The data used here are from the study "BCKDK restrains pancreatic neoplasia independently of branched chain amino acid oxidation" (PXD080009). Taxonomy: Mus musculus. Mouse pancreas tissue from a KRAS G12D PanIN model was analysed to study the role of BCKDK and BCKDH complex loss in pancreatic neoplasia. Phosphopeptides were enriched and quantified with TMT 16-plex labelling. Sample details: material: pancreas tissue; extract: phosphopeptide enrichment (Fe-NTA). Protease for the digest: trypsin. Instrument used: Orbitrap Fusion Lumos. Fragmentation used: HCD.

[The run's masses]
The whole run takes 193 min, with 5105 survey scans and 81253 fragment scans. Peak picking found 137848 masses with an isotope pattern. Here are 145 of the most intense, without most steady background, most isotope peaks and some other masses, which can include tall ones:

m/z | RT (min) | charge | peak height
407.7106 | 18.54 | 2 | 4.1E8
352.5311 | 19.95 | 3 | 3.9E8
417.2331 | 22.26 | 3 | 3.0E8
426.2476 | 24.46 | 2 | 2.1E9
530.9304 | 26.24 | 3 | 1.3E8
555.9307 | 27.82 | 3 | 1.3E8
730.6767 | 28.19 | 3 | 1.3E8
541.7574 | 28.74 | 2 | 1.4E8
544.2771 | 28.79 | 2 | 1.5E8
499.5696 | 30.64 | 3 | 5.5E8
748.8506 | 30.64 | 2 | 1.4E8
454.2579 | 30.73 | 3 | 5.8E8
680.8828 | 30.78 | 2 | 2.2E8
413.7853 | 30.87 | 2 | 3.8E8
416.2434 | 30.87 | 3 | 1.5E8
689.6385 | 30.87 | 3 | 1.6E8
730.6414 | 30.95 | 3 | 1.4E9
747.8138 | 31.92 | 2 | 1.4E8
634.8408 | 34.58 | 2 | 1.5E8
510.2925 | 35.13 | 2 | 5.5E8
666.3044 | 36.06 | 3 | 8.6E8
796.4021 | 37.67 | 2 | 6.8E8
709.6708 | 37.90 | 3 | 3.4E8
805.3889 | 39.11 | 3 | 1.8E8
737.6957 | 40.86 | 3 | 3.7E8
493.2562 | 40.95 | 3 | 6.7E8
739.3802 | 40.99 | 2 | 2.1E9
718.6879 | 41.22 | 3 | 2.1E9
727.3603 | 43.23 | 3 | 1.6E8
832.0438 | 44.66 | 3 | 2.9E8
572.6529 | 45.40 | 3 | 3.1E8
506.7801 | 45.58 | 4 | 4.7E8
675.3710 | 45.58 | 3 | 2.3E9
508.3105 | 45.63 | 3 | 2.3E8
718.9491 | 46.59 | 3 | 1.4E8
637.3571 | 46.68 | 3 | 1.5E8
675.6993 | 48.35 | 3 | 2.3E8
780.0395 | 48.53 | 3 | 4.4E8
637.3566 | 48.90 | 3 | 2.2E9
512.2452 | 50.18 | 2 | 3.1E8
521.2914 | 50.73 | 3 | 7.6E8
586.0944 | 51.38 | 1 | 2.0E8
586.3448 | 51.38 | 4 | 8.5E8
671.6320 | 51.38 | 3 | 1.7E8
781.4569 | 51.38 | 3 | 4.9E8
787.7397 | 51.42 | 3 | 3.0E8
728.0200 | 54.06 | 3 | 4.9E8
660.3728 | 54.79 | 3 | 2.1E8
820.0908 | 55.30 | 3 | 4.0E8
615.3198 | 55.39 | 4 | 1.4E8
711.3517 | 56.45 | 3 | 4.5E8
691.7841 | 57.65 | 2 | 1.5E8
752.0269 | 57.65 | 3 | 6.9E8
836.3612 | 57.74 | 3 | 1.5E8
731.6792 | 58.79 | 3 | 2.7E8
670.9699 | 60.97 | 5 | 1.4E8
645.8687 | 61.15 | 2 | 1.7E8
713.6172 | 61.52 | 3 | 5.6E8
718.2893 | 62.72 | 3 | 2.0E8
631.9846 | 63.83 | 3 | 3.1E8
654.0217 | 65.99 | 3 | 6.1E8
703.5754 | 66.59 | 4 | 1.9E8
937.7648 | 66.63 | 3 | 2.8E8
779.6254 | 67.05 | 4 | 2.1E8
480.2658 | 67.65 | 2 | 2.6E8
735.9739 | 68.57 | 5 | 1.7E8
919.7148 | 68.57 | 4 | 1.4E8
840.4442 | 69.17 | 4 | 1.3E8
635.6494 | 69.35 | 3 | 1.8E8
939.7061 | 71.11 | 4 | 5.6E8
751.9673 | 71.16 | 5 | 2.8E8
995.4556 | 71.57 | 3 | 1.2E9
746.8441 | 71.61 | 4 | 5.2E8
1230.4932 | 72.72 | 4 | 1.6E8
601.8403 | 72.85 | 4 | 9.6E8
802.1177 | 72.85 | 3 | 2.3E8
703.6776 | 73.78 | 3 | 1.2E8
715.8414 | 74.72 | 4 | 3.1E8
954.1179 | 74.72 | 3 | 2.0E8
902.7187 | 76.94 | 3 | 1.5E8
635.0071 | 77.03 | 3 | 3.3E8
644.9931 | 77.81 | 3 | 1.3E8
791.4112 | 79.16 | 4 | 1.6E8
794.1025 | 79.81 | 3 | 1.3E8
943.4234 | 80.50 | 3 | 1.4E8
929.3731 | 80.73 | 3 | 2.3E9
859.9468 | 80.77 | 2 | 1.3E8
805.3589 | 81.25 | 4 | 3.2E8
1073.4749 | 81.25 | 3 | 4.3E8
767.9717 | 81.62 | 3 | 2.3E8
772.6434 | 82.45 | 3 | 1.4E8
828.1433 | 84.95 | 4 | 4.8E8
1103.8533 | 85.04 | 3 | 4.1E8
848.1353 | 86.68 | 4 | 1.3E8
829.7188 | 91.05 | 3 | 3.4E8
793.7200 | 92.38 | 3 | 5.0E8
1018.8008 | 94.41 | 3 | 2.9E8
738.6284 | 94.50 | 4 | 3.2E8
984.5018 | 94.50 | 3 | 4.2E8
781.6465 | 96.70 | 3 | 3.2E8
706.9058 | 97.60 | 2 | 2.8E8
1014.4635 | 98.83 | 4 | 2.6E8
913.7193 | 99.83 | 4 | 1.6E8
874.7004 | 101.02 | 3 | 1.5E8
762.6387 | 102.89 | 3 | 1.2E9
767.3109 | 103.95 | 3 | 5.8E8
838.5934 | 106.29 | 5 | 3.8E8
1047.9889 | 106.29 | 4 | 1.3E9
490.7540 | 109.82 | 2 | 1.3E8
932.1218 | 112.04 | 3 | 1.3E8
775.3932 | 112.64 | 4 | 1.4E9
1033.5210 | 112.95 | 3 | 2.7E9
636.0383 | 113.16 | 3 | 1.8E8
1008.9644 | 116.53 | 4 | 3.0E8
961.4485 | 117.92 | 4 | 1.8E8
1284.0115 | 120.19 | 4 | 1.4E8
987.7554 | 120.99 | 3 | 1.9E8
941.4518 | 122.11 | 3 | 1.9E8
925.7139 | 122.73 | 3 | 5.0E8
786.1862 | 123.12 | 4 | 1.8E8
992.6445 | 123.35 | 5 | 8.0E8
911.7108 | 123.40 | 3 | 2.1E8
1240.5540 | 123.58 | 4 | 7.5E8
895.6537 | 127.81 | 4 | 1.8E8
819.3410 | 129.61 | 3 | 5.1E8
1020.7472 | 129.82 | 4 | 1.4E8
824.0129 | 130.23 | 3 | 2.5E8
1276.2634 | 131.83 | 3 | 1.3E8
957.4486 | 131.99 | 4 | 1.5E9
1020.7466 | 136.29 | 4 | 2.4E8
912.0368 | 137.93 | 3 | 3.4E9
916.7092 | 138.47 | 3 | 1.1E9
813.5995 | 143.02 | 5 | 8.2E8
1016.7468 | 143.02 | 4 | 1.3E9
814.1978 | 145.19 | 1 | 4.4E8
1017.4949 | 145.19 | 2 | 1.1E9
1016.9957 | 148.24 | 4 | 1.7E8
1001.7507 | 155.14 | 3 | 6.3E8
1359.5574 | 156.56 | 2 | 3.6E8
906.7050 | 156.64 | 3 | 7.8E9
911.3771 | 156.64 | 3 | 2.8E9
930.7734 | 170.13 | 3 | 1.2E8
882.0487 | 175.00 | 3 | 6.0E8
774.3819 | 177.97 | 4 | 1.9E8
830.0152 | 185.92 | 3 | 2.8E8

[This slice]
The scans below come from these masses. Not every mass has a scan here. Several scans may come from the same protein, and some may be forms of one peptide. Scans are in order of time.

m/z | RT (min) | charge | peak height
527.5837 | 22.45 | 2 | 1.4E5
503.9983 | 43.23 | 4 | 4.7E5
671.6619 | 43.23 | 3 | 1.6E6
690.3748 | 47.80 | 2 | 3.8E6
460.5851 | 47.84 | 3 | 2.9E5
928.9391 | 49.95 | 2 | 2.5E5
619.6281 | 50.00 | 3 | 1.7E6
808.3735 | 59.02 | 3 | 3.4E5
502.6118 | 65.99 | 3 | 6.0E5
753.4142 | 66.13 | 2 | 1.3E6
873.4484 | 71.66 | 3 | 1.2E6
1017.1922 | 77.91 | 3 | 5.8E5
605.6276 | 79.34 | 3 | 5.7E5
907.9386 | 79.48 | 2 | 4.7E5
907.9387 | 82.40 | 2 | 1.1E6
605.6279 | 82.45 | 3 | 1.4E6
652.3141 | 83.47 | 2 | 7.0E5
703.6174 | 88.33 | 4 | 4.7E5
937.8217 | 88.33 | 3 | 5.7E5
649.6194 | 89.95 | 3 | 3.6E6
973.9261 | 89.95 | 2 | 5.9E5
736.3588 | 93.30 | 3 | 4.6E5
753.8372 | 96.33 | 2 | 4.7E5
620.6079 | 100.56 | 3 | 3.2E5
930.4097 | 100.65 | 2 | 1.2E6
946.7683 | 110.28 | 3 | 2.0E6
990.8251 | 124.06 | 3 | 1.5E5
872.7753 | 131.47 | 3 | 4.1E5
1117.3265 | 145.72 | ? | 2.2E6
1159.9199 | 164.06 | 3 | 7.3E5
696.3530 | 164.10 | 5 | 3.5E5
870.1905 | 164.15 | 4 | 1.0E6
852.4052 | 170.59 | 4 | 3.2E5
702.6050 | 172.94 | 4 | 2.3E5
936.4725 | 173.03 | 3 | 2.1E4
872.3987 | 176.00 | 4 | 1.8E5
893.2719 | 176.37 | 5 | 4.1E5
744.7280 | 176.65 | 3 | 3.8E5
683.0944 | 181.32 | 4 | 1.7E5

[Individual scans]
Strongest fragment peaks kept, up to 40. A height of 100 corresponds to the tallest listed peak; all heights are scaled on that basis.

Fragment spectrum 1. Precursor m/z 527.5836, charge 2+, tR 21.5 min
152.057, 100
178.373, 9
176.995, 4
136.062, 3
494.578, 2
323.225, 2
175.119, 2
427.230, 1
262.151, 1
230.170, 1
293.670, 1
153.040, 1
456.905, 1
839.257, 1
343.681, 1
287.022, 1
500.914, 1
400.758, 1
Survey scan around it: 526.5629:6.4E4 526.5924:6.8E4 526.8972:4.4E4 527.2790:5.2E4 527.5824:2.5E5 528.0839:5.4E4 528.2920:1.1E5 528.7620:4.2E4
Peptide: not identified

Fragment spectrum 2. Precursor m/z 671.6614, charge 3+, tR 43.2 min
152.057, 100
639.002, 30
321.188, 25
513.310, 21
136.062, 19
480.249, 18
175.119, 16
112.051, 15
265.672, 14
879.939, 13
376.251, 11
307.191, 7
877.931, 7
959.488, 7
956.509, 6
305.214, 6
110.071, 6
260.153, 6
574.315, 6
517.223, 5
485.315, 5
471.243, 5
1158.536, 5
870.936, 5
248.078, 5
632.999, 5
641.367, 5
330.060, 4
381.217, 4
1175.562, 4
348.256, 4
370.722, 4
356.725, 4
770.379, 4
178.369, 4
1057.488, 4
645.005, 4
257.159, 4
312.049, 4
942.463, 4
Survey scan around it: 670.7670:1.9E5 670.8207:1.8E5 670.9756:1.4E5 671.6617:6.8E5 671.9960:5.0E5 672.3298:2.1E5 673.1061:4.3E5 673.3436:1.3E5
Peptide: (+304.21)-AHQVTDES(+79.97)LESTRR (confidence 0.90); (+304.21)-AHQVTDESLES(+79.97)TRR (confidence 0.05)
Interpreted peaks, assuming the first: 110.071 [imm H], 175.119 [y1], 257.159 [b2++], 260.153 [y4++], 305.214 [intact tag], 321.188 [b3++], 348.256 [a1], 370.722 [b4++], 376.251 [b1], 381.217 [y6++], 480.249 [y8-H3PO4++], 485.315 [a2], 513.310 [b2], 639.002 [prec-H3PO4+++], 641.367 [b3], 770.379 [y13-H3PO4++], 956.509 [b6], 959.488 [y8-H3PO4], 1175.562 [y10-H3PO4]

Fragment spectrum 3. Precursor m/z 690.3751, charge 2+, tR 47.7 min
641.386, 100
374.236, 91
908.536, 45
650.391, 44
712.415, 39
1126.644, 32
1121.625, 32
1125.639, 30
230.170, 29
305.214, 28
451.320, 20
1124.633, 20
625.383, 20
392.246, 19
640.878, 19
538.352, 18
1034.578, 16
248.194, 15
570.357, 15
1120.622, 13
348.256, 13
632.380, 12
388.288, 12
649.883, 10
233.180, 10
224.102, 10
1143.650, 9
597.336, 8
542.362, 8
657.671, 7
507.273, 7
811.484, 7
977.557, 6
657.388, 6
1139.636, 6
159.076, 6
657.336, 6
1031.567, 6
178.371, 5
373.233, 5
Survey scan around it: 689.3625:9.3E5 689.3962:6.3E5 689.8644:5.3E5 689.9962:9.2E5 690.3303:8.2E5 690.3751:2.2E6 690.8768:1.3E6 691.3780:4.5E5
Peptide: (+304.21)-S(+79.97)PVSSSK(+304.21) (confidence 0.99)
Interpreted peaks: 305.214 [intact tag], 451.320 [y1], 538.352 [y2], 570.357 [b3-H3PO4], 625.383 [y3], 641.386 [prec-H3PO4++], 657.388 [b4-H3PO4], 712.415 [y4], 811.484 [y5], 908.536 [y6]

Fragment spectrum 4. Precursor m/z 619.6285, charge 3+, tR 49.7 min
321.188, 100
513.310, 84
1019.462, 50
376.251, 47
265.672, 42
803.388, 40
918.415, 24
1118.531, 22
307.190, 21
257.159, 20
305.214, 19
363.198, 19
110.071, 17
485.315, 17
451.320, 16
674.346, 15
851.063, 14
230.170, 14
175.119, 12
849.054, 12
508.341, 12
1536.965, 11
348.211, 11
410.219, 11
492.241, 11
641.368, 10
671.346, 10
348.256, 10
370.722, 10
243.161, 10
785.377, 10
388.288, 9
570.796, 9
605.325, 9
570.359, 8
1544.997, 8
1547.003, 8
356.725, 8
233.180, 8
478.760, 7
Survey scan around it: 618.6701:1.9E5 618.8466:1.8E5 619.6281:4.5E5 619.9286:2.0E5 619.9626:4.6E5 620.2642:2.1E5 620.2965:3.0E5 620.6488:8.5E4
Relative to scan 2, this peptide measures about 156.10 Da lighter. The peaks in common include scan 2's b1, b2, b2++, b3, b3++, b4++ and y1.
Peptide: (+304.21)-AHQVTDES(+79.97)LESTR (confidence 0.99)
Interpreted peaks: 110.071 [imm H], 175.119 [y1], 257.159 [b2++], 305.214 [intact tag], 321.188 [b3++], 348.256 [a1], 363.198 [y3], 370.722 [b4++], 376.251 [b1], 478.760 [b6++], 485.315 [a2], 492.241 [y4], 513.310 [b2], 605.325 [y5], 641.368 [b3], 674.346 [y6-H3PO4], 803.388 [y7-H3PO4], 918.415 [y8-H3PO4], 1019.462 [y9-H3PO4], 1118.531 [y10-H3PO4]

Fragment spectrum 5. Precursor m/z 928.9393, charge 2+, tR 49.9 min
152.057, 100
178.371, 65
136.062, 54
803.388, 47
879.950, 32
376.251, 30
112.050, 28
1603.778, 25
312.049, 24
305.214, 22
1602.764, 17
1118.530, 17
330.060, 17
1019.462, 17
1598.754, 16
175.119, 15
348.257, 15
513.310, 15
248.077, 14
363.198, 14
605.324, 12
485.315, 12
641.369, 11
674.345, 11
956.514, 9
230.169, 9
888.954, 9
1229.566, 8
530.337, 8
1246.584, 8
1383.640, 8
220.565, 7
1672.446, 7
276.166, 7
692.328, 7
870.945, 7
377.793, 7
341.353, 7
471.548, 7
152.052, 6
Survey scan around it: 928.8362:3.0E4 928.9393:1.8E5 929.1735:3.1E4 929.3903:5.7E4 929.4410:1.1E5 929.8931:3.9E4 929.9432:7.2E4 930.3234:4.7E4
Same neutral mass as scan 4, at another charge and at about the same time. Recurring here: scan 4's b1, b2, b3, y1, y3 and y5.
Peptide: (+304.21)-AHQVTDES(+79.97)LESTR (confidence 0.99)
Interpreted peaks: 175.119 [y1], 276.166 [y2], 305.214 [intact tag], 348.257 [a1], 363.198 [y3], 376.251 [b1], 485.315 [a2], 513.310 [b2], 605.324 [y5], 641.369 [b3], 674.345 [y6-H3PO4], 692.328 [y12-H3PO4++], 803.388 [y7-H3PO4], 879.950 [prec-H3PO4++], 956.514 [b6], 1019.462 [y9-H3PO4], 1118.530 [y10-H3PO4], 1246.584 [y11-H3PO4], 1383.640 [y12-H3PO4]

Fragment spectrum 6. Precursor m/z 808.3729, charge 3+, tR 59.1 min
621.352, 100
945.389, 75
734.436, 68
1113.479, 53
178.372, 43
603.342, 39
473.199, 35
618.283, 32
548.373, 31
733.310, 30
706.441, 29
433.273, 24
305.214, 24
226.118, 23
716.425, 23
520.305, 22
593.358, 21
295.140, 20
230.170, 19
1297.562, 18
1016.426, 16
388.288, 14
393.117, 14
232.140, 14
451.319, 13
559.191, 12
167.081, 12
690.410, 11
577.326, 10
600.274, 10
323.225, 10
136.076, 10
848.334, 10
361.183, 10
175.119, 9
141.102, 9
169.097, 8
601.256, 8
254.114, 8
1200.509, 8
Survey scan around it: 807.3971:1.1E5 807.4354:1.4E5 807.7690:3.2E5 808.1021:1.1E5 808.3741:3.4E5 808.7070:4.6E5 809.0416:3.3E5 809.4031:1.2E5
Peptide: (+304.21)-QSTIPQS(+79.97)PSPAPDDQEEGR (confidence 0.99)
Interpreted peaks: 141.102 [PA-CO internal], 169.097 [PA internal], 175.119 [y1], 226.118 [PQ internal], 232.140 [y2], 305.214 [intact tag], 361.183 [y3], 393.117 [PQS(+79.97) internal], 433.273 [b1], 473.199 [y8++], 520.305 [b2], 593.358 [a3], 600.274 [y5-H2O], 601.256 [y5-NH3], 603.342 [b3-H2O], 618.283 [y5], 621.352 [b3], 706.441 [a4], 716.425 [b4-H2O], 733.310 [y6], 734.436 [b4], 848.334 [y7], 945.389 [y8], 1016.426 [y9], 1113.479 [y10], 1200.509 [y11], 1297.562 [y12]

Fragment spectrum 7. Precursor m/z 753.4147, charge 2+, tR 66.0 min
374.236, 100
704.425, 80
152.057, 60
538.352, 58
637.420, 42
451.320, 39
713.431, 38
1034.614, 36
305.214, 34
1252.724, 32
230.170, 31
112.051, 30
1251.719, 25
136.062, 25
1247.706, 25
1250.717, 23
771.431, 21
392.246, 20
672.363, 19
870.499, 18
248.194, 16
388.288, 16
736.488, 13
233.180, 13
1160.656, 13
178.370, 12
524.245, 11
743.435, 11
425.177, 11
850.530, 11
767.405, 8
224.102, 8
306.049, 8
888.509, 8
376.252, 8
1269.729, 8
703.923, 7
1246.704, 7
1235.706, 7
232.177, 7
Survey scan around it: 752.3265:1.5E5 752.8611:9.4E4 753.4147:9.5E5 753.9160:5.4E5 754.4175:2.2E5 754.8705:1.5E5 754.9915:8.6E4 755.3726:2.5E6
Peptide: (+304.21)-S(+79.97)PSNVVSK(+304.21) (confidence 0.95)
Interpreted peaks: 305.214 [intact tag], 451.320 [y1], 538.352 [y2], 637.420 [y3], 672.363 [b4-H3PO4], 704.425 [prec-H3PO4++], 736.488 [y4], 771.431 [b5-H3PO4], 850.530 [y5], 870.499 [b6-H3PO4], 1034.614 [y7]

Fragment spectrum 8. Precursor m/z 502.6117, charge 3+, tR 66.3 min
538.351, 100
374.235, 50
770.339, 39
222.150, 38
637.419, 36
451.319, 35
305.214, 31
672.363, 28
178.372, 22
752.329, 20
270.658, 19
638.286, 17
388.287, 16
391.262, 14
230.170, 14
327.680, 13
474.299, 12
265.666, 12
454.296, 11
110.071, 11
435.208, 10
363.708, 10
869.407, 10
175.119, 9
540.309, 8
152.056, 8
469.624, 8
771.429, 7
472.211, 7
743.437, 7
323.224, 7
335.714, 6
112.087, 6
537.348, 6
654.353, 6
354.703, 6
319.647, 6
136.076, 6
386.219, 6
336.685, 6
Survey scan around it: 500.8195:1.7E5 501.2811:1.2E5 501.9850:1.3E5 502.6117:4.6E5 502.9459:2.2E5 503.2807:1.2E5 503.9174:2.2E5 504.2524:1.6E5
The same neutral mass as scan 7, in a different charge state and at about the same time. Recurring here: that scan's y1, y2 and y3.
Peptide: (+304.21)-S(+79.97)PSNVVSK(+304.21) (confidence 0.99)
Interpreted peaks: 305.214 [intact tag], 451.319 [y1], 472.211 [b1], 538.351 [y2], 637.419 [y3], 638.286 [b3-H2O], 672.363 [b4-H3PO4], 752.329 [b4-H2O], 770.339 [b4], 771.429 [b5-H3PO4], 869.407 [b5]

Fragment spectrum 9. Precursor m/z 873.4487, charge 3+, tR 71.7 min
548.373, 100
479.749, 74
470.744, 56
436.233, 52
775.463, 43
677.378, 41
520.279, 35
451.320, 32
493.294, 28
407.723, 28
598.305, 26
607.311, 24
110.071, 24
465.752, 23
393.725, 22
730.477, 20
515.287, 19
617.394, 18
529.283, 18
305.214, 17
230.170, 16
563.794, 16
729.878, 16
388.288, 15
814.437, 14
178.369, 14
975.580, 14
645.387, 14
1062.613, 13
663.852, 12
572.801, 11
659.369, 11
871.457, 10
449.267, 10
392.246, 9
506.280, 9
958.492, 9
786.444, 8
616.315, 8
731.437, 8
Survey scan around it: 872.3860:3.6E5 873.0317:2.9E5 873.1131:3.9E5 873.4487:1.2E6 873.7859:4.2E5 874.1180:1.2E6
Peptide: (+304.21)-STPSHGSVSSLNSTGSLS(+79.97)PK(+304.21) (confidence 0.99)
Interpreted peaks: 110.071 [imm H], 305.214 [intact tag], 392.246 [b1], 407.723 [b5++], 436.233 [b6++], 451.320 [y1], 470.744 [b7-H2O++], 479.749 [b7++], 493.294 [b2], 520.279 [b8-H2O++], 529.283 [b8++], 548.373 [y2], 563.794 [b9-H2O++], 572.801 [b9++], 607.311 [b10-H2O++], 616.315 [b10++], 617.394 [y3-H3PO4], 659.369 [b4-H2O], 663.852 [b11-H2O++], 677.378 [b4], 729.878 [b12++], 730.477 [y4-H3PO4], 786.444 [a5], 814.437 [b5], 871.457 [b6], 958.492 [b7], 975.580 [y7-H3PO4], 1062.613 [y8-H3PO4]

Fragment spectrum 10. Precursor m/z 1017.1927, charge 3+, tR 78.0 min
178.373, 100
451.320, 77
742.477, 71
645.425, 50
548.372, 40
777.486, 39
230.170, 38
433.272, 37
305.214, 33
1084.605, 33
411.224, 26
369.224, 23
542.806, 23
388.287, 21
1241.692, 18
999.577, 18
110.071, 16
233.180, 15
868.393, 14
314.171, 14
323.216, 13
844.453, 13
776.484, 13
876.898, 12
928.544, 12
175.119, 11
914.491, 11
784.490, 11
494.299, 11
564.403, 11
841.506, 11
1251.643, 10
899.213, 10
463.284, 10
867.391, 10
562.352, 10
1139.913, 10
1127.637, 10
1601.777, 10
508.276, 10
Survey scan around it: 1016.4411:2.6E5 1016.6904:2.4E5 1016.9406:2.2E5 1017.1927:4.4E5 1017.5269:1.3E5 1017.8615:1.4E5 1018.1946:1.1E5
Peptide: (+304.21)-QPSRITN(+0.98)GQPQQT(+79.97)TGAASGGYIK(+304.21) (confidence 0.70); something else (confidence 0.30)
Interpreted peaks: 305.214 [intact tag], 433.272 [b1], 451.320 [y1], 494.299 [b6++], 542.806 [b7-H2O++], 564.403 [y2], 784.490 [y4], 841.506 [y5], 928.544 [y6], 999.577 [y7], 1084.605 [b7-H2O], 1127.637 [y9]

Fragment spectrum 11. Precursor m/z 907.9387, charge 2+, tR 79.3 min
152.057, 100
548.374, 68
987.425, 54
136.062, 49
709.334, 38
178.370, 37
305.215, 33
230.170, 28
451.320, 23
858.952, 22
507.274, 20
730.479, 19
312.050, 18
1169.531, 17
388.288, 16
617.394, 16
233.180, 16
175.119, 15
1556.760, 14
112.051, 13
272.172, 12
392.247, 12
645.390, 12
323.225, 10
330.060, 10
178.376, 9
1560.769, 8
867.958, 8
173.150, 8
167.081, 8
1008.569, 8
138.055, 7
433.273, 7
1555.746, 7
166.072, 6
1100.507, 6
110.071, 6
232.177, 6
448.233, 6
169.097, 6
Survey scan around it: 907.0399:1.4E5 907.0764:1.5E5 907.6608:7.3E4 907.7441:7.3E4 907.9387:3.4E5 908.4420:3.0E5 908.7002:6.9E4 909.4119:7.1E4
Peptide: (+304.21)-SDSDYDLS(+79.97)PK(+304.21) (confidence 0.99)
Interpreted peaks: 305.215 [intact tag], 392.247 [b1], 451.320 [y1], 507.274 [b2], 548.374 [y2], 617.394 [y3-H3PO4], 709.334 [b4], 730.479 [y4-H3PO4], 858.952 [prec-H3PO4++], 987.425 [b6], 1008.569 [y6-H3PO4], 1100.507 [b7], 1169.531 [b8-H3PO4]

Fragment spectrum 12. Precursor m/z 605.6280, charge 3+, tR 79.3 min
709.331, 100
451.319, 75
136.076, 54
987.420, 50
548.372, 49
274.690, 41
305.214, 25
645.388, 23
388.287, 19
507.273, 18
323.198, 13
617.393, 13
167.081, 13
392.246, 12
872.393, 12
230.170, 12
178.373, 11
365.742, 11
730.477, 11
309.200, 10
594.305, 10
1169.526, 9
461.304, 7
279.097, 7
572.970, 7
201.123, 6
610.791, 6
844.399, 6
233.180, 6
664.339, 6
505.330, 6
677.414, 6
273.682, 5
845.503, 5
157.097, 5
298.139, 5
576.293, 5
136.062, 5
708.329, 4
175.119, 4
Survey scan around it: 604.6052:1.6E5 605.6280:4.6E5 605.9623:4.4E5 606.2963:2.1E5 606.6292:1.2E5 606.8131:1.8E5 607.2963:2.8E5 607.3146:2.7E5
Same neutral mass as scan 11, at another charge and at about the same time. Shared peaks include that scan's b1, b2, b4, b6, y1 and y2.
Peptide: (+304.21)-SDSDYDLS(+79.97)PK(+304.21) (confidence 0.99)
Interpreted peaks: 136.076 [imm Y], 274.690 [y2++], 279.097 [DY internal], 305.214 [intact tag], 309.200 [y3-H3PO4++], 365.742 [y4-H3PO4++], 392.246 [b1], 451.319 [y1], 507.273 [b2], 548.372 [y2], 572.970 [prec-H3PO4+++], 576.293 [b3-H2O], 594.305 [b3], 617.393 [y3-H3PO4], 709.331 [b4], 730.477 [y4-H3PO4], 844.399 [a5], 845.503 [y5-H3PO4], 872.393 [b5], 987.420 [b6], 1169.526 [b8-H3PO4]

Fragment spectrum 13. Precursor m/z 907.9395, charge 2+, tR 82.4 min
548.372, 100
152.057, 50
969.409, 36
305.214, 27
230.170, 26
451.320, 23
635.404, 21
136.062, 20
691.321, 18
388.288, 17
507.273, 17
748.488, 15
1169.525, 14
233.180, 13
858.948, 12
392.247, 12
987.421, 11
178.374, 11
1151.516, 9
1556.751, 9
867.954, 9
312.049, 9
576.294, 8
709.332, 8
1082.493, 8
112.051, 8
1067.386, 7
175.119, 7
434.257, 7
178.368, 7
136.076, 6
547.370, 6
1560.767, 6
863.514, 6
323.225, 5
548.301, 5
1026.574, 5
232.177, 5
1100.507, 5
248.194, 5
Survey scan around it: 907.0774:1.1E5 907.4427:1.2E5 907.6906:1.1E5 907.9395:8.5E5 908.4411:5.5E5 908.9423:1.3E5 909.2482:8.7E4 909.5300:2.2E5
The same precursor as scan 11, but 3 min later. A modification may sit on another residue here, which would move the fragments between the two sites. Shared peaks include that scan's b1, b2, y1 and y2.
Peptide: (+304.21)-SDS(+79.97)DYDLSPK(+304.21) (confidence 0.99)
Interpreted peaks: 136.076 [imm Y], 305.214 [intact tag], 392.247 [b1], 451.320 [y1], 507.273 [b2], 548.372 [y2], 576.294 [b3-H3PO4], 635.404 [y3], 691.321 [b4-H3PO4], 748.488 [y4], 858.948 [prec-H3PO4++], 863.514 [y5], 969.409 [b6-H3PO4], 1026.574 [y6], 1067.386 [b6], 1082.493 [b7-H3PO4], 1169.525 [b8-H3PO4]

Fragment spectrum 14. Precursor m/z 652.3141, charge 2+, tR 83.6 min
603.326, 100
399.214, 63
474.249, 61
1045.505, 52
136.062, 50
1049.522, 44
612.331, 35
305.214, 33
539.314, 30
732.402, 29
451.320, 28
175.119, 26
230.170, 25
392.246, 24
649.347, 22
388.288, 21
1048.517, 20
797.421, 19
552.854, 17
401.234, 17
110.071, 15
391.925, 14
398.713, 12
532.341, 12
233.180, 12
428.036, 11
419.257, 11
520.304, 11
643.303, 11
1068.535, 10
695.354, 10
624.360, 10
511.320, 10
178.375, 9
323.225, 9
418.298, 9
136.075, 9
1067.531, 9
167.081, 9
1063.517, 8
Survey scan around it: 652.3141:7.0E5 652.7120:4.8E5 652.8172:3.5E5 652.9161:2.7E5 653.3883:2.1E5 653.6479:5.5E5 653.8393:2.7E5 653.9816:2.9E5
Peptide: (+304.21)-NLMS(+79.97)PAMR (confidence 0.98)
Interpreted peaks: 175.119 [y1], 305.214 [intact tag], 419.257 [b1], 474.249 [y4], 532.341 [b2], 603.326 [prec-H3PO4++], 643.303 [prec-H2O++], 732.402 [b4-H3PO4]

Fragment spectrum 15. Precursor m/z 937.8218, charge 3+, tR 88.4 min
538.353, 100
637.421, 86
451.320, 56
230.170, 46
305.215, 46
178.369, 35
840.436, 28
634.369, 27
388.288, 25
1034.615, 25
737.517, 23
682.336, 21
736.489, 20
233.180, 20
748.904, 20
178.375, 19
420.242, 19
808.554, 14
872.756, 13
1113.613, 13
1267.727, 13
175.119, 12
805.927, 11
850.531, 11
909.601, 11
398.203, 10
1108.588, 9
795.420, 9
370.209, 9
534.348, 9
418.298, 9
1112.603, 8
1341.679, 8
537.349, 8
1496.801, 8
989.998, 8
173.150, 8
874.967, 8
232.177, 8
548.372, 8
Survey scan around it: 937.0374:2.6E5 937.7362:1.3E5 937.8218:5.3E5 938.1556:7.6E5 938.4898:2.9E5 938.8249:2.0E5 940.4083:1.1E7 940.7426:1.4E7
Against scan 7, the neutral mass is about 1305.63 Da heavier. The peaks in common include that scan's y1, y2, y3, y4, y5 and y7.
Peptide: (+304.21)-K(+304.21)ATWGDGGDNS(+79.97)PSNVVSK(+304.21) (confidence 0.99)
Interpreted peaks: 305.215 [intact tag], 398.203 [PSNV internal], 451.320 [y1], 538.353 [y2], 634.369 [b6++], 637.421 [y3], 736.489 [y4], 737.517 [b1], 748.904 [b9++], 805.927 [b10++], 808.554 [b2], 840.436 [b11-H3PO4++], 850.531 [y5], 909.601 [b3], 1034.615 [y7], 1267.727 [b6], 1496.801 [b9]

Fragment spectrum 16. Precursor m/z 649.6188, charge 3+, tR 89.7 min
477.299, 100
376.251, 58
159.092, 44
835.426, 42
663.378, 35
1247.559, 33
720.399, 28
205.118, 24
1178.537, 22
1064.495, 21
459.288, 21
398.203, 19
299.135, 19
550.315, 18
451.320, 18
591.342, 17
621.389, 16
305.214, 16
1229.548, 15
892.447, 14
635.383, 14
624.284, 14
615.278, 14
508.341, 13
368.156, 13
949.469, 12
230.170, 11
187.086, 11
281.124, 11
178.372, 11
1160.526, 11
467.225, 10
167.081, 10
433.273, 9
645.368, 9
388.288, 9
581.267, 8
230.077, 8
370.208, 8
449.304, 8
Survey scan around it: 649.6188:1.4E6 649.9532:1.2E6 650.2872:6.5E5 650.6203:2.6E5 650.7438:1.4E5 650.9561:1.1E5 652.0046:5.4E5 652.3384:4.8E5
Peptide: (+304.21)-ATWGDGGDNS(+79.97)PSNVVS (confidence 0.95)
Interpreted peaks: 159.092 [imm W], 205.118 [y2], 230.077 [DN internal], 281.124 [PSN-H2O internal], 299.135 [PSN internal], 305.214 [intact tag], 376.251 [b1], 398.203 [PSNV internal], 449.304 [a2], 459.288 [b2-H2O], 477.299 [b2], 635.383 [a3], 645.368 [b3-H2O], 663.378 [b3], 720.399 [b4], 835.426 [b5], 892.447 [b6], 949.469 [b7], 1064.495 [b8], 1160.526 [b9-H2O], 1178.537 [b9], 1247.559 [b10-H3PO4]

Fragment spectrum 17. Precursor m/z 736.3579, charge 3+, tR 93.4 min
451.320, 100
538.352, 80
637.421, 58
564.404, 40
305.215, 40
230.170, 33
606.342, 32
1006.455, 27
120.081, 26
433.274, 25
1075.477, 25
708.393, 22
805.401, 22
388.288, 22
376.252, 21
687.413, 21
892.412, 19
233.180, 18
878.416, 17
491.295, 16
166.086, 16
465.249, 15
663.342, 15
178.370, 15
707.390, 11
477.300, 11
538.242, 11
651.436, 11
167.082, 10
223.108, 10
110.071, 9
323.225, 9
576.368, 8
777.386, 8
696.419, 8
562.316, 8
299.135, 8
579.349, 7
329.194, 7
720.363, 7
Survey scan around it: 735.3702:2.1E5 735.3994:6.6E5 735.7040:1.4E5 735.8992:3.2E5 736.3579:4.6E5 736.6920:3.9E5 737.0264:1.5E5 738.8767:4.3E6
Against scan 15, the neutral mass is about 604.39 Da lighter. The peaks in common include that scan's y1, y2 and y3. Moved by the same mass: scan 15's b6 to 663.342 (b3 here), b9 to 892.412 (b6 here).
Peptide: (+304.21)-WGDGGDNS(+79.97)PSNVVSK(+304.21) (confidence 0.95)
Interpreted peaks: 299.135 [PSN internal], 305.215 [intact tag], 451.320 [y1], 491.295 [b1], 538.352 [y2], 637.421 [y3], 663.342 [b3], 720.363 [b4], 777.386 [b5], 892.412 [b6], 1006.455 [b7], 1075.477 [b8-H3PO4]

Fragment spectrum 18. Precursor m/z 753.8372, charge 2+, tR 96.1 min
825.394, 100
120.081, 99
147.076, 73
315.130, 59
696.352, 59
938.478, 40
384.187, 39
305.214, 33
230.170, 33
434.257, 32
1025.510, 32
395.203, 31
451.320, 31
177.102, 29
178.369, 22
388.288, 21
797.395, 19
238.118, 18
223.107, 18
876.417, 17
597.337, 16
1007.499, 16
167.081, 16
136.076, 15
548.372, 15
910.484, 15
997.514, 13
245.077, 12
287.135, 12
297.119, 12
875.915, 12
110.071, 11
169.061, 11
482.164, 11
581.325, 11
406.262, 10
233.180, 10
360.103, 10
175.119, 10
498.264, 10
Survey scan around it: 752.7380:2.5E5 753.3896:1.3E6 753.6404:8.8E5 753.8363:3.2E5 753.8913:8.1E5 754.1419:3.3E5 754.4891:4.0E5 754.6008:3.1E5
Peptide: (+304.21)-EFDELSPS(+79.97)AQ (confidence 0.99)
Interpreted peaks: 120.081 [imm F], 147.076 [y1], 245.077 [DE internal], 287.135 [y3-H3PO4], 305.214 [intact tag], 384.187 [y4-H3PO4], 406.262 [a1], 434.257 [b1], 482.164 [y4], 581.325 [b2], 696.352 [b3], 797.395 [a4], 825.394 [b4], 910.484 [a5], 938.478 [b5], 997.514 [a6], 1007.499 [b6-H2O], 1025.510 [b6]

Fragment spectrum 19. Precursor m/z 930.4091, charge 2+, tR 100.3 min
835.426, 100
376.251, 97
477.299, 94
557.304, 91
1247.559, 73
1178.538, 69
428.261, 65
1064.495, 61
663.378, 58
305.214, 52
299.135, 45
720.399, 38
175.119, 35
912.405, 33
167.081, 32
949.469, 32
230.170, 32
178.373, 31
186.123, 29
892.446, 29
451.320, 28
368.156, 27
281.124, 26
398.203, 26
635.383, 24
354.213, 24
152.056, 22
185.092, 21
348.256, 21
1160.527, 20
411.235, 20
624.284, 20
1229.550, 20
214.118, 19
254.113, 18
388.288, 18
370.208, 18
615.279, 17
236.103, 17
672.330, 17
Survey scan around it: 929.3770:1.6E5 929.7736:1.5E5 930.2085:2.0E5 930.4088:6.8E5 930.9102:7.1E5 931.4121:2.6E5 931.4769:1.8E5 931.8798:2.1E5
Against scan 16, the neutral mass is about 87.03 Da lighter. Shared peaks include that scan's b2, b3, b4, b5, b6, b7, b8 and b9.
Peptide: (+304.21)-ATWGDGGDNS(+79.97)PSNVV (confidence 0.98)
Interpreted peaks: 167.081 [PS-H2O internal], 185.092 [PS internal], 186.123 [NV-CO internal], 214.118 [NV internal], 281.124 [PSN-H2O internal], 299.135 [PSN internal], 305.214 [intact tag], 348.256 [a1], 376.251 [b1], 398.203 [PSNV internal], 477.299 [b2], 635.383 [a3], 663.378 [b3], 720.399 [b4], 835.426 [b5], 892.446 [b6], 949.469 [b7], 1064.495 [b8], 1160.527 [b9-H2O], 1178.538 [b9], 1247.559 [b10-H3PO4]

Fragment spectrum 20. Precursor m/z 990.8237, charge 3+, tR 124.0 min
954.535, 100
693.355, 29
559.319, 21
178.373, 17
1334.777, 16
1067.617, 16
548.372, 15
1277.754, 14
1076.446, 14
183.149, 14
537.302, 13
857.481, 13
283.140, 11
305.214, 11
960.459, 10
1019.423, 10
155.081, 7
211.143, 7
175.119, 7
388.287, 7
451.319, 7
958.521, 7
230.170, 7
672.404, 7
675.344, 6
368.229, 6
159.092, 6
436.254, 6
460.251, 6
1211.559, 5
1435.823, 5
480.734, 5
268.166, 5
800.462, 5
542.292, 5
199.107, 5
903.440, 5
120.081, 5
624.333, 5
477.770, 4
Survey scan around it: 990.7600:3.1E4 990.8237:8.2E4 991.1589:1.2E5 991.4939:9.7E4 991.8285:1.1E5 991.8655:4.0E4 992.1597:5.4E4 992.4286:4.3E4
Peptide: (+304.21)-MTSS(+79.97)PMGPSSTSTGPILPGGALPTSVR (confidence 0.98)
Interpreted peaks: 155.081 [GP internal], 175.119 [y1], 183.149 [PI-CO internal], 199.107 [PT internal], 211.143 [PI internal], 268.166 [GPI internal], 283.140 [PGGA internal], 305.214 [intact tag], 436.254 [b1], 477.770 [y10++], 537.302 [b2], 542.292 [y5-NH3], 559.319 [y5], 624.333 [b3], 672.404 [y6], 693.355 [b4-H3PO4], 800.462 [y8], 857.481 [y9], 954.535 [y10], 1019.423 [b6], 1067.617 [y11], 1076.446 [b7], 1277.754 [y13], 1334.777 [y14], 1435.823 [y15]

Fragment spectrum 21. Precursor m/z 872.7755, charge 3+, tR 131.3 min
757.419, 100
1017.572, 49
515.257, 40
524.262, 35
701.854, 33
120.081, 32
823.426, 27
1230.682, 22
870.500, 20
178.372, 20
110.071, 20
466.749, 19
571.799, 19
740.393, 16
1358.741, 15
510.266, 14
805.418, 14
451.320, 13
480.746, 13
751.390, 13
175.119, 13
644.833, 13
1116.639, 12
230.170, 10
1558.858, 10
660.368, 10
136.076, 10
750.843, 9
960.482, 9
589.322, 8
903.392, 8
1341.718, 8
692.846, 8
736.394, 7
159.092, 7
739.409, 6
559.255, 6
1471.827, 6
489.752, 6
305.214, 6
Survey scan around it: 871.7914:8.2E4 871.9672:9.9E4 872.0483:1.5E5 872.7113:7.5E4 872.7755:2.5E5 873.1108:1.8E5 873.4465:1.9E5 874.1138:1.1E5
Peptide: (+304.21)-S(+79.97)QSFSHSIQNVFLPPSSITR (confidence 0.85); (+304.21)-SQS(+79.97)FSHSIQNVFLPPSSITR (confidence 0.10)
Interpreted peaks, assuming the first: 110.071 [imm H], 120.081 [imm F], 175.119 [y1], 305.214 [intact tag], 480.746 [b6-H3PO4++], 524.262 [b7-H3PO4++], 589.322 [b3-H3PO4], 644.833 [b9-H3PO4++], 660.368 [y6], 701.854 [b10-H3PO4++], 736.394 [b4-H3PO4], 739.409 [y7-H2O], 740.393 [y7-NH3], 750.843 [b10++], 751.390 [b11-H3PO4++], 757.419 [y7], 823.426 [b5-H3PO4], 870.500 [y8], 903.392 [b5-H2O], 960.482 [b6-H3PO4], 1017.572 [y9], 1116.639 [y10], 1230.682 [y11], 1341.718 [y12-NH3], 1358.741 [y12], 1471.827 [y13], 1558.858 [y14]

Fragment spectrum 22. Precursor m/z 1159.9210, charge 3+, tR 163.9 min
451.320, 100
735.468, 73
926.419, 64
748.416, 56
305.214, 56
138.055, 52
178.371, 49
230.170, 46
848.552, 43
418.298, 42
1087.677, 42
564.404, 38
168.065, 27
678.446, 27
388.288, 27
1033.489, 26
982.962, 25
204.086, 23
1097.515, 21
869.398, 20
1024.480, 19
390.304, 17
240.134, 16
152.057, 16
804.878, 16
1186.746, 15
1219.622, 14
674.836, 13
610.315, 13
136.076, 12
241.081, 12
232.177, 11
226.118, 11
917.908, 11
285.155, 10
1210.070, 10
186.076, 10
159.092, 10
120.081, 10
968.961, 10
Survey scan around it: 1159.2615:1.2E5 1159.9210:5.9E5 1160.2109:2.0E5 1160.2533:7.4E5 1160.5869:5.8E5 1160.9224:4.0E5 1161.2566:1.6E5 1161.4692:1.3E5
Peptide: (+304.21)-ITNDAREDEMEENLTQVGS(+79.97)ILGNLK(+304.21) (confidence 0.99)
Interpreted peaks: 285.155 [QVG internal], 305.214 [intact tag], 390.304 [a1], 418.298 [b1], 451.320 [y1], 564.404 [y2], 610.315 [b8++], 674.836 [b9++], 678.446 [y3], 735.468 [y4], 748.416 [b4], 804.878 [b11++], 848.552 [y5], 869.398 [b12++], 917.908 [b13-NH3++], 926.419 [b13++], 982.962 [b14++], 1024.480 [b15-H2O++], 1033.489 [b15++], 1087.677 [y8-H3PO4], 1097.515 [b16++], 1186.746 [y9-H3PO4], 1210.070 [b19-H3PO4++], 1219.622 [b8]

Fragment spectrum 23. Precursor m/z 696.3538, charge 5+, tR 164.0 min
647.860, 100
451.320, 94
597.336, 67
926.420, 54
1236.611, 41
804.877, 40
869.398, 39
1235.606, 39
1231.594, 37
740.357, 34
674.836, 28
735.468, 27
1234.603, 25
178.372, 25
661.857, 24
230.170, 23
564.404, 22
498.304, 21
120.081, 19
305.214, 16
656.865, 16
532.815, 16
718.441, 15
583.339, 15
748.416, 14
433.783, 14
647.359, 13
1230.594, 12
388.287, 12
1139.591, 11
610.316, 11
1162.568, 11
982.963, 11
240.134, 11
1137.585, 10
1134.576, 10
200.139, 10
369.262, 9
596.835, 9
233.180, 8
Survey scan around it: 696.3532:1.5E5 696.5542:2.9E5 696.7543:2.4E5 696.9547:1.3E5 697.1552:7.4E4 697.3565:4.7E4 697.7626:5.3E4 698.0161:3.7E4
Same neutral mass as scan 22, at another charge and at about the same time. Recurring here: that scan's b9++, b11++, b12++, b13++, b14++, y1, y2 and y4.
Peptide: (+304.21)-ITNDAREDEMEENLTQVGS(+79.97)ILGNLK(+304.21) (confidence 0.70); (+304.21)-ITNDAREDEMEENLT(+79.97)QVGSILGNLK(+304.21) (confidence 0.15)
Interpreted peaks, assuming the first: 305.214 [intact tag], 451.320 [y1], 564.404 [y2], 610.316 [b8++], 674.836 [b9++], 718.441 [y4-NH3], 735.468 [y4], 740.357 [b10++], 748.416 [b4], 804.877 [b11++], 869.398 [b12++], 926.420 [b13++], 982.963 [b14++]

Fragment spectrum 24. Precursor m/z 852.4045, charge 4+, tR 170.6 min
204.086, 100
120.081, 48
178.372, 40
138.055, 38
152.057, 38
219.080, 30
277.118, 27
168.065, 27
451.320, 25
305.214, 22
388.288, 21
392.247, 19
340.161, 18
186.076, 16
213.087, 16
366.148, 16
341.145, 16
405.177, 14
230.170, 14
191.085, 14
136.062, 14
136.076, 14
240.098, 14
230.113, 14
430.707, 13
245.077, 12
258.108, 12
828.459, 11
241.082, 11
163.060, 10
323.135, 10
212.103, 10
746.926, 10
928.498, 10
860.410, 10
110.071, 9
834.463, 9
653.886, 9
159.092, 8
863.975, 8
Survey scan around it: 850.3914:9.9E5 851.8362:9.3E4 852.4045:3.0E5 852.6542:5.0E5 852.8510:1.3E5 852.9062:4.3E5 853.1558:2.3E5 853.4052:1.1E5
Peptide: (+304.21)-SS(+79.97)SQDSLDESMEAYWTELENIK(+304.21)R (confidence 0.35); (+304.21)-SSS(+79.97)QDSLDESMEAYWTELENIK(+304.21)R (confidence 0.30); (+304.21)-SSSQDS(+79.97)LDESMEAYWTELENIK(+304.21)R (confidence 0.15); something else (confidence 0.20)
Interpreted peaks, assuming the first: 136.076 [imm Y], 159.092 [imm W], 305.214 [intact tag], 392.247 [b1], 653.886 [y8++], 746.926 [y9++], 828.459 [y10++], 863.975 [y11++], 928.498 [y12++]

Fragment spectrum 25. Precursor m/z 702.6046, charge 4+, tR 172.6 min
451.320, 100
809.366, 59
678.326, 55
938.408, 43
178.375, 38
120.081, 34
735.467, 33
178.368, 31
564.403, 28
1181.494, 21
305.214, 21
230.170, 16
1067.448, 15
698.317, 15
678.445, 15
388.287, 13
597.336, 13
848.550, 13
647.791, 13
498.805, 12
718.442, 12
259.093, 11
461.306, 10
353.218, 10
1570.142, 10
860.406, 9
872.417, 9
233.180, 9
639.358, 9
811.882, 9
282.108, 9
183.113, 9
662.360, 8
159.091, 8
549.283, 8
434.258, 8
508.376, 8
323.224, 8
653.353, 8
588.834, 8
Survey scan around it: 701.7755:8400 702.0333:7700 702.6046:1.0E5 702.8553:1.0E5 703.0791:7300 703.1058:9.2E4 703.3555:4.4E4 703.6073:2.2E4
Compared with scan 22, this peptide measures about 670.35 Da lighter. Recurring here: that scan's y1, y2, y3, y4 and y5. Moved by the same mass: scan 22's b8 to 549.283 (b2 here).
Peptide: (+304.21)-EDEMEENLTQVGS(+79.97)ILGNLK(+304.21) (confidence 0.98)
Interpreted peaks: 259.093 [EE internal], 305.214 [intact tag], 434.258 [b1], 451.320 [y1], 549.283 [b2], 564.403 [y2], 678.326 [b3], 678.445 [y3], 718.442 [y4-NH3], 735.467 [y4], 809.366 [b4], 848.550 [y5], 938.408 [b5], 1067.448 [b6], 1181.494 [b7]

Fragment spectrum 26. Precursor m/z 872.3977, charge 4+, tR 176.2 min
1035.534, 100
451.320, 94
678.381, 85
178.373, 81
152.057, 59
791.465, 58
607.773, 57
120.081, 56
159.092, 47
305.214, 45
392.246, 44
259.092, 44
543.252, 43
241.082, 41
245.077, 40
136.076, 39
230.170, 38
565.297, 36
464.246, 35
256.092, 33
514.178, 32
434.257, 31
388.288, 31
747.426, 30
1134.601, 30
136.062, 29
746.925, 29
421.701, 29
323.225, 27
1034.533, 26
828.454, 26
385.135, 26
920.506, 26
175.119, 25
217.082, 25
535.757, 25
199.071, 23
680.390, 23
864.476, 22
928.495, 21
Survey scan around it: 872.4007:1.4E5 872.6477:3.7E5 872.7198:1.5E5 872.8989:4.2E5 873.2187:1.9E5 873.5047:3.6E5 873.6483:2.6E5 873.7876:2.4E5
Peptide: (+304.21)-SS(+79.97)S(+79.97)QDSLDESMEAYWTELENIK(+304.21)R (confidence 0.20); (+304.21)-SSS(+79.97)QDS(+79.97)LDESMEAYWTELENIK(+304.21)R (confidence 0.15); (+304.21)-SS(+79.97)SQDS(+79.97)LDESMEAYWTELENIK(+304.21)R (confidence 0.15); something else (confidence 0.50)
Interpreted peaks, assuming the first: 136.076 [imm Y], 159.092 [imm W], 175.119 [y1], 305.214 [intact tag], 392.246 [b1], 746.925 [y9++], 747.426 [y9++ M+1], 828.454 [y10++], 928.495 [y12++]

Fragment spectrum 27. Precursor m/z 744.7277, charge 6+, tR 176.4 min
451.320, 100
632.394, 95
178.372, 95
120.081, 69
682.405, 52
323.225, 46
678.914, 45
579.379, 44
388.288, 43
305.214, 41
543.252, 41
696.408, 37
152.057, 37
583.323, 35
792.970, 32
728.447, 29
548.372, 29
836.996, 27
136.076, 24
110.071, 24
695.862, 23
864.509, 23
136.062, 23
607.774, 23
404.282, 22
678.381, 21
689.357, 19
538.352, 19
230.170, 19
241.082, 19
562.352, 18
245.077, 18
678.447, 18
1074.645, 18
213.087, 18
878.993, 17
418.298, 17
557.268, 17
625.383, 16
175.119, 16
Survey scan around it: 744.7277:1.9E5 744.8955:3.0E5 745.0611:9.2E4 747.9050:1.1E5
Peptide: (+304.21)-MFILDK(+304.21)VEGDTC(+57.02)SLNEFSITGSTYAPIGEVQK(+304.21) with an M+1 precursor (confidence 0.85); something else (confidence 0.15)
Interpreted peaks: 120.081 [imm F], 136.076 [imm Y], 305.214 [intact tag], 451.320 [y1], 562.352 [y2-NH3], 579.379 [y2], 583.323 [b2], 678.447 [y3], 678.914 [b6++], 696.408 [b3], 728.447 [b7++], 792.970 [b8++], 864.509 [y5], 878.993 [b10++], 1074.645 [y7]

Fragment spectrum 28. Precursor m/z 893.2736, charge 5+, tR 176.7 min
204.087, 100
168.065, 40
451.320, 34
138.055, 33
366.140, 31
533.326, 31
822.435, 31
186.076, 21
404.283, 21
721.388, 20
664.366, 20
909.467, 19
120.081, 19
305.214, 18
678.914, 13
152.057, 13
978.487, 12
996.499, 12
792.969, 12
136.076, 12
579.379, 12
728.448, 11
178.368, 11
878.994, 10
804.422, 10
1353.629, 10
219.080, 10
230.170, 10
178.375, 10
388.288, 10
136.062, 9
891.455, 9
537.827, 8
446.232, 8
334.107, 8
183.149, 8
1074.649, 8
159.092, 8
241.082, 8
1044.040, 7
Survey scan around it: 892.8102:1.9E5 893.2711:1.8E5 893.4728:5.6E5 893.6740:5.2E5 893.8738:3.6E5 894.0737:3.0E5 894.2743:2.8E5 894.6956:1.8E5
Peptide: (+304.21)-MFILDK(+304.21)VEGDTC(+57.02)SLNEFSITGSTYAPIGEVQK(+304.21) (confidence 0.60); something else (confidence 0.40)
Interpreted peaks: 120.081 [imm F], 136.076 [imm Y], 305.214 [intact tag], 451.320 [y1], 537.827 [y7++], 579.379 [y2], 678.914 [b6++], 728.448 [b7++], 792.969 [b8++], 878.994 [b10++], 1044.040 [b13-H2O++], 1074.649 [y7]

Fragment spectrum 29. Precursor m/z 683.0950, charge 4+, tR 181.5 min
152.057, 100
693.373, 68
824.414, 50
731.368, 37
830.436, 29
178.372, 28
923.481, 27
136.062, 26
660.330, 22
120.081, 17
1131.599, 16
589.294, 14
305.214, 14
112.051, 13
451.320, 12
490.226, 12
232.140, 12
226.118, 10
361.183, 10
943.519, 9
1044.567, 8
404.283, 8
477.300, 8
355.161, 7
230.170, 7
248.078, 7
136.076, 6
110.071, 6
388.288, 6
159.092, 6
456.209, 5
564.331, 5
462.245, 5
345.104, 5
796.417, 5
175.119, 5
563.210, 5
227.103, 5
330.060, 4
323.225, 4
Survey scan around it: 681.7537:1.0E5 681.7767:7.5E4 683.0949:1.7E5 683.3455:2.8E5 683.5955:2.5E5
Peptide: (+304.21)-TASEMVLADDNFSTIVAAVEEGR (confidence 0.99)
Interpreted peaks: 120.081 [imm F], 175.119 [y1], 232.140 [y2], 305.214 [intact tag], 345.104 [DDN internal], 361.183 [y3], 477.300 [b2], 490.226 [y4], 564.331 [b3], 589.294 [y5], 660.330 [y6], 693.373 [b4], 731.368 [y7], 796.417 [a5], 824.414 [b5], 830.436 [y8], 923.481 [b6], 943.519 [y9], 1044.567 [y10], 1131.599 [y11]

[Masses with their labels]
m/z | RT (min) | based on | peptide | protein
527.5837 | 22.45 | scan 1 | no label | -
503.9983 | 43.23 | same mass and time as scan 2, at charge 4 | (+304.21)-AHQVTDES(+79.97)LESTRR (site uncertain) | Snap23
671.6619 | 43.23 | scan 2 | (+304.21)-AHQVTDES(+79.97)LESTRR (site uncertain) | Snap23
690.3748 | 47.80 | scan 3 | (+304.21)-S(+79.97)PVSSSK(+304.21) | Ncoa6
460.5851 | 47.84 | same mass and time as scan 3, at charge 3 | (+304.21)-S(+79.97)PVSSSK(+304.21) | Ncoa6
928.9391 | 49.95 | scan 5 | (+304.21)-AHQVTDES(+79.97)LESTR | Snap23
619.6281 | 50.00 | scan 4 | (+304.21)-AHQVTDES(+79.97)LESTR | Snap23
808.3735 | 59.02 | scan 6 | (+304.21)-QSTIPQS(+79.97)PSPAPDDQEEGR | Pde4d
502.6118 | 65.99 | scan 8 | (+304.21)-S(+79.97)PSNVVSK(+304.21) | Snap23
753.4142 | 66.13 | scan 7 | (+304.21)-S(+79.97)PSNVVSK(+304.21) | Snap23
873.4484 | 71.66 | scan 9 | (+304.21)-STPSHGSVSSLNSTGSLS(+79.97)PK(+304.21) | Eps15l1
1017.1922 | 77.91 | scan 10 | (+304.21)-QPSRITN(+0.98)GQPQQT(+79.97)TGAASGGYIK(+304.21) (uncertain) | Snap23, if the peptide is right
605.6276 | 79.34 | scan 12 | (+304.21)-SDSDYDLS(+79.97)PK(+304.21) | Pde4d
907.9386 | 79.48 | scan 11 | (+304.21)-SDSDYDLS(+79.97)PK(+304.21) | Pde4d
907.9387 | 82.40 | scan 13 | (+304.21)-SDS(+79.97)DYDLSPK(+304.21) | Pde4d
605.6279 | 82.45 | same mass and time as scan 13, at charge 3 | (+304.21)-SDS(+79.97)DYDLSPK(+304.21) | Pde4d
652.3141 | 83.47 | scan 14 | (+304.21)-NLMS(+79.97)PAMR | Ncoa6
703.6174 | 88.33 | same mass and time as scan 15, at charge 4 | (+304.21)-K(+304.21)ATWGDGGDNS(+79.97)PSNVVSK(+304.21) | Snap23
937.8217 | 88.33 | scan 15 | (+304.21)-K(+304.21)ATWGDGGDNS(+79.97)PSNVVSK(+304.21) | Snap23
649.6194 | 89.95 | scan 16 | (+304.21)-ATWGDGGDNS(+79.97)PSNVVS | Snap23
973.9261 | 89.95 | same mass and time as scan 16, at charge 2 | (+304.21)-ATWGDGGDNS(+79.97)PSNVVS | Snap23
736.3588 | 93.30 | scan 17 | (+304.21)-WGDGGDNS(+79.97)PSNVVSK(+304.21) | Snap23
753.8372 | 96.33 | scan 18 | (+304.21)-EFDELSPS(+79.97)AQ | Atp2a2
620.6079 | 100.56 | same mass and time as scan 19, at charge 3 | (+304.21)-ATWGDGGDNS(+79.97)PSNVV | Snap23
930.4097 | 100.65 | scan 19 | (+304.21)-ATWGDGGDNS(+79.97)PSNVV | Snap23
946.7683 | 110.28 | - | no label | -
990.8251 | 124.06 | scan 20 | (+304.21)-MTSS(+79.97)PMGPSSTSTGPILPGGALPTSVR | a variant or close relative of Ncoa6
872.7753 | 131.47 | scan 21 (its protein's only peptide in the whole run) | (+304.21)-S(+79.97)QSFSHSIQNVFLPPSSITR (site uncertain) | Ccser2 (rests on one peptide)
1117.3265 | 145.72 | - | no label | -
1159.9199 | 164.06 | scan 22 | (+304.21)-ITNDAREDEMEENLTQVGS(+79.97)ILGNLK(+304.21) | Snap23
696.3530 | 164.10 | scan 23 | (+304.21)-ITNDAREDEMEENLTQVGS(+79.97)ILGNLK(+304.21) (site uncertain) | Snap23
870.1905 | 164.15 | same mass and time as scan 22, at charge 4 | (+304.21)-ITNDAREDEMEENLTQVGS(+79.97)ILGNLK(+304.21) | Snap23
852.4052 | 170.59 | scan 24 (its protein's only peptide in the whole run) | (+304.21)-SS(+79.97)SQDSLDESMEAYWTELENIK(+304.21)R (site uncertain) | Arhgap18 (rests on one peptide)
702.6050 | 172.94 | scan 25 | (+304.21)-EDEMEENLTQVGS(+79.97)ILGNLK(+304.21) | Snap23
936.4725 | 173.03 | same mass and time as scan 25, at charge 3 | (+304.21)-EDEMEENLTQVGS(+79.97)ILGNLK(+304.21) | Snap23
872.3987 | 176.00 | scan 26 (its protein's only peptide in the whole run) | (+304.21)-SS(+79.97)S(+79.97)QDSLDESMEAYWTELENIK(+304.21)R (only a guess) | Arhgap18, if the peptide is right (rests on one peptide)
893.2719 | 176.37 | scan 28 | (+304.21)-MFILDK(+304.21)VEGDTC(+57.02)SLNEFSITGSTYAPIGEVQK(+304.21) (uncertain) | Atp2a2, if the peptide is right
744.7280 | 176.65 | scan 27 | (+304.21)-MFILDK(+304.21)VEGDTC(+57.02)SLNEFSITGSTYAPIGEVQK(+304.21) with an M+1 precursor | Atp2a2
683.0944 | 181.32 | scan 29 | (+304.21)-TASEMVLADDNFSTIVAAVEEGR | Atp2a2 (or a close relative)

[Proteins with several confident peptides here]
- Scans 2, 4, 5, 7, 8, 15, 16, 17, 19, 22, 23 and 25: 9 peptides of Synaptosomal-associated protein 23 (Snap23, O09044). These scans cover residues 13-26, 100-117 and 142-166 of its 210 residues. Scan 10 may belong here too.
- Scans 3, 14 and 20: 3 peptides of Nuclear receptor coactivator 6 (Ncoa6, Q9JL19) or of its close relatives.
- Scans 6, 11, 12 and 13: 2 peptides of 3',5'-cyclic-AMP phosphodiesterase 4D (Pde4d, Q01063). These scans cover residues 134-143 and 648-666 of its 747 residues.
- Scans 18, 27 and 29: 3 peptides of Sarcoplasmic/endoplasmic reticulum calcium ATPase 2 (Atp2a2, O55143). These scans cover residues 366-397, 656-665 and 728-750 of its 1044 residues. 1 of the peptides could also come from a close relative. Scan 28 may belong here too.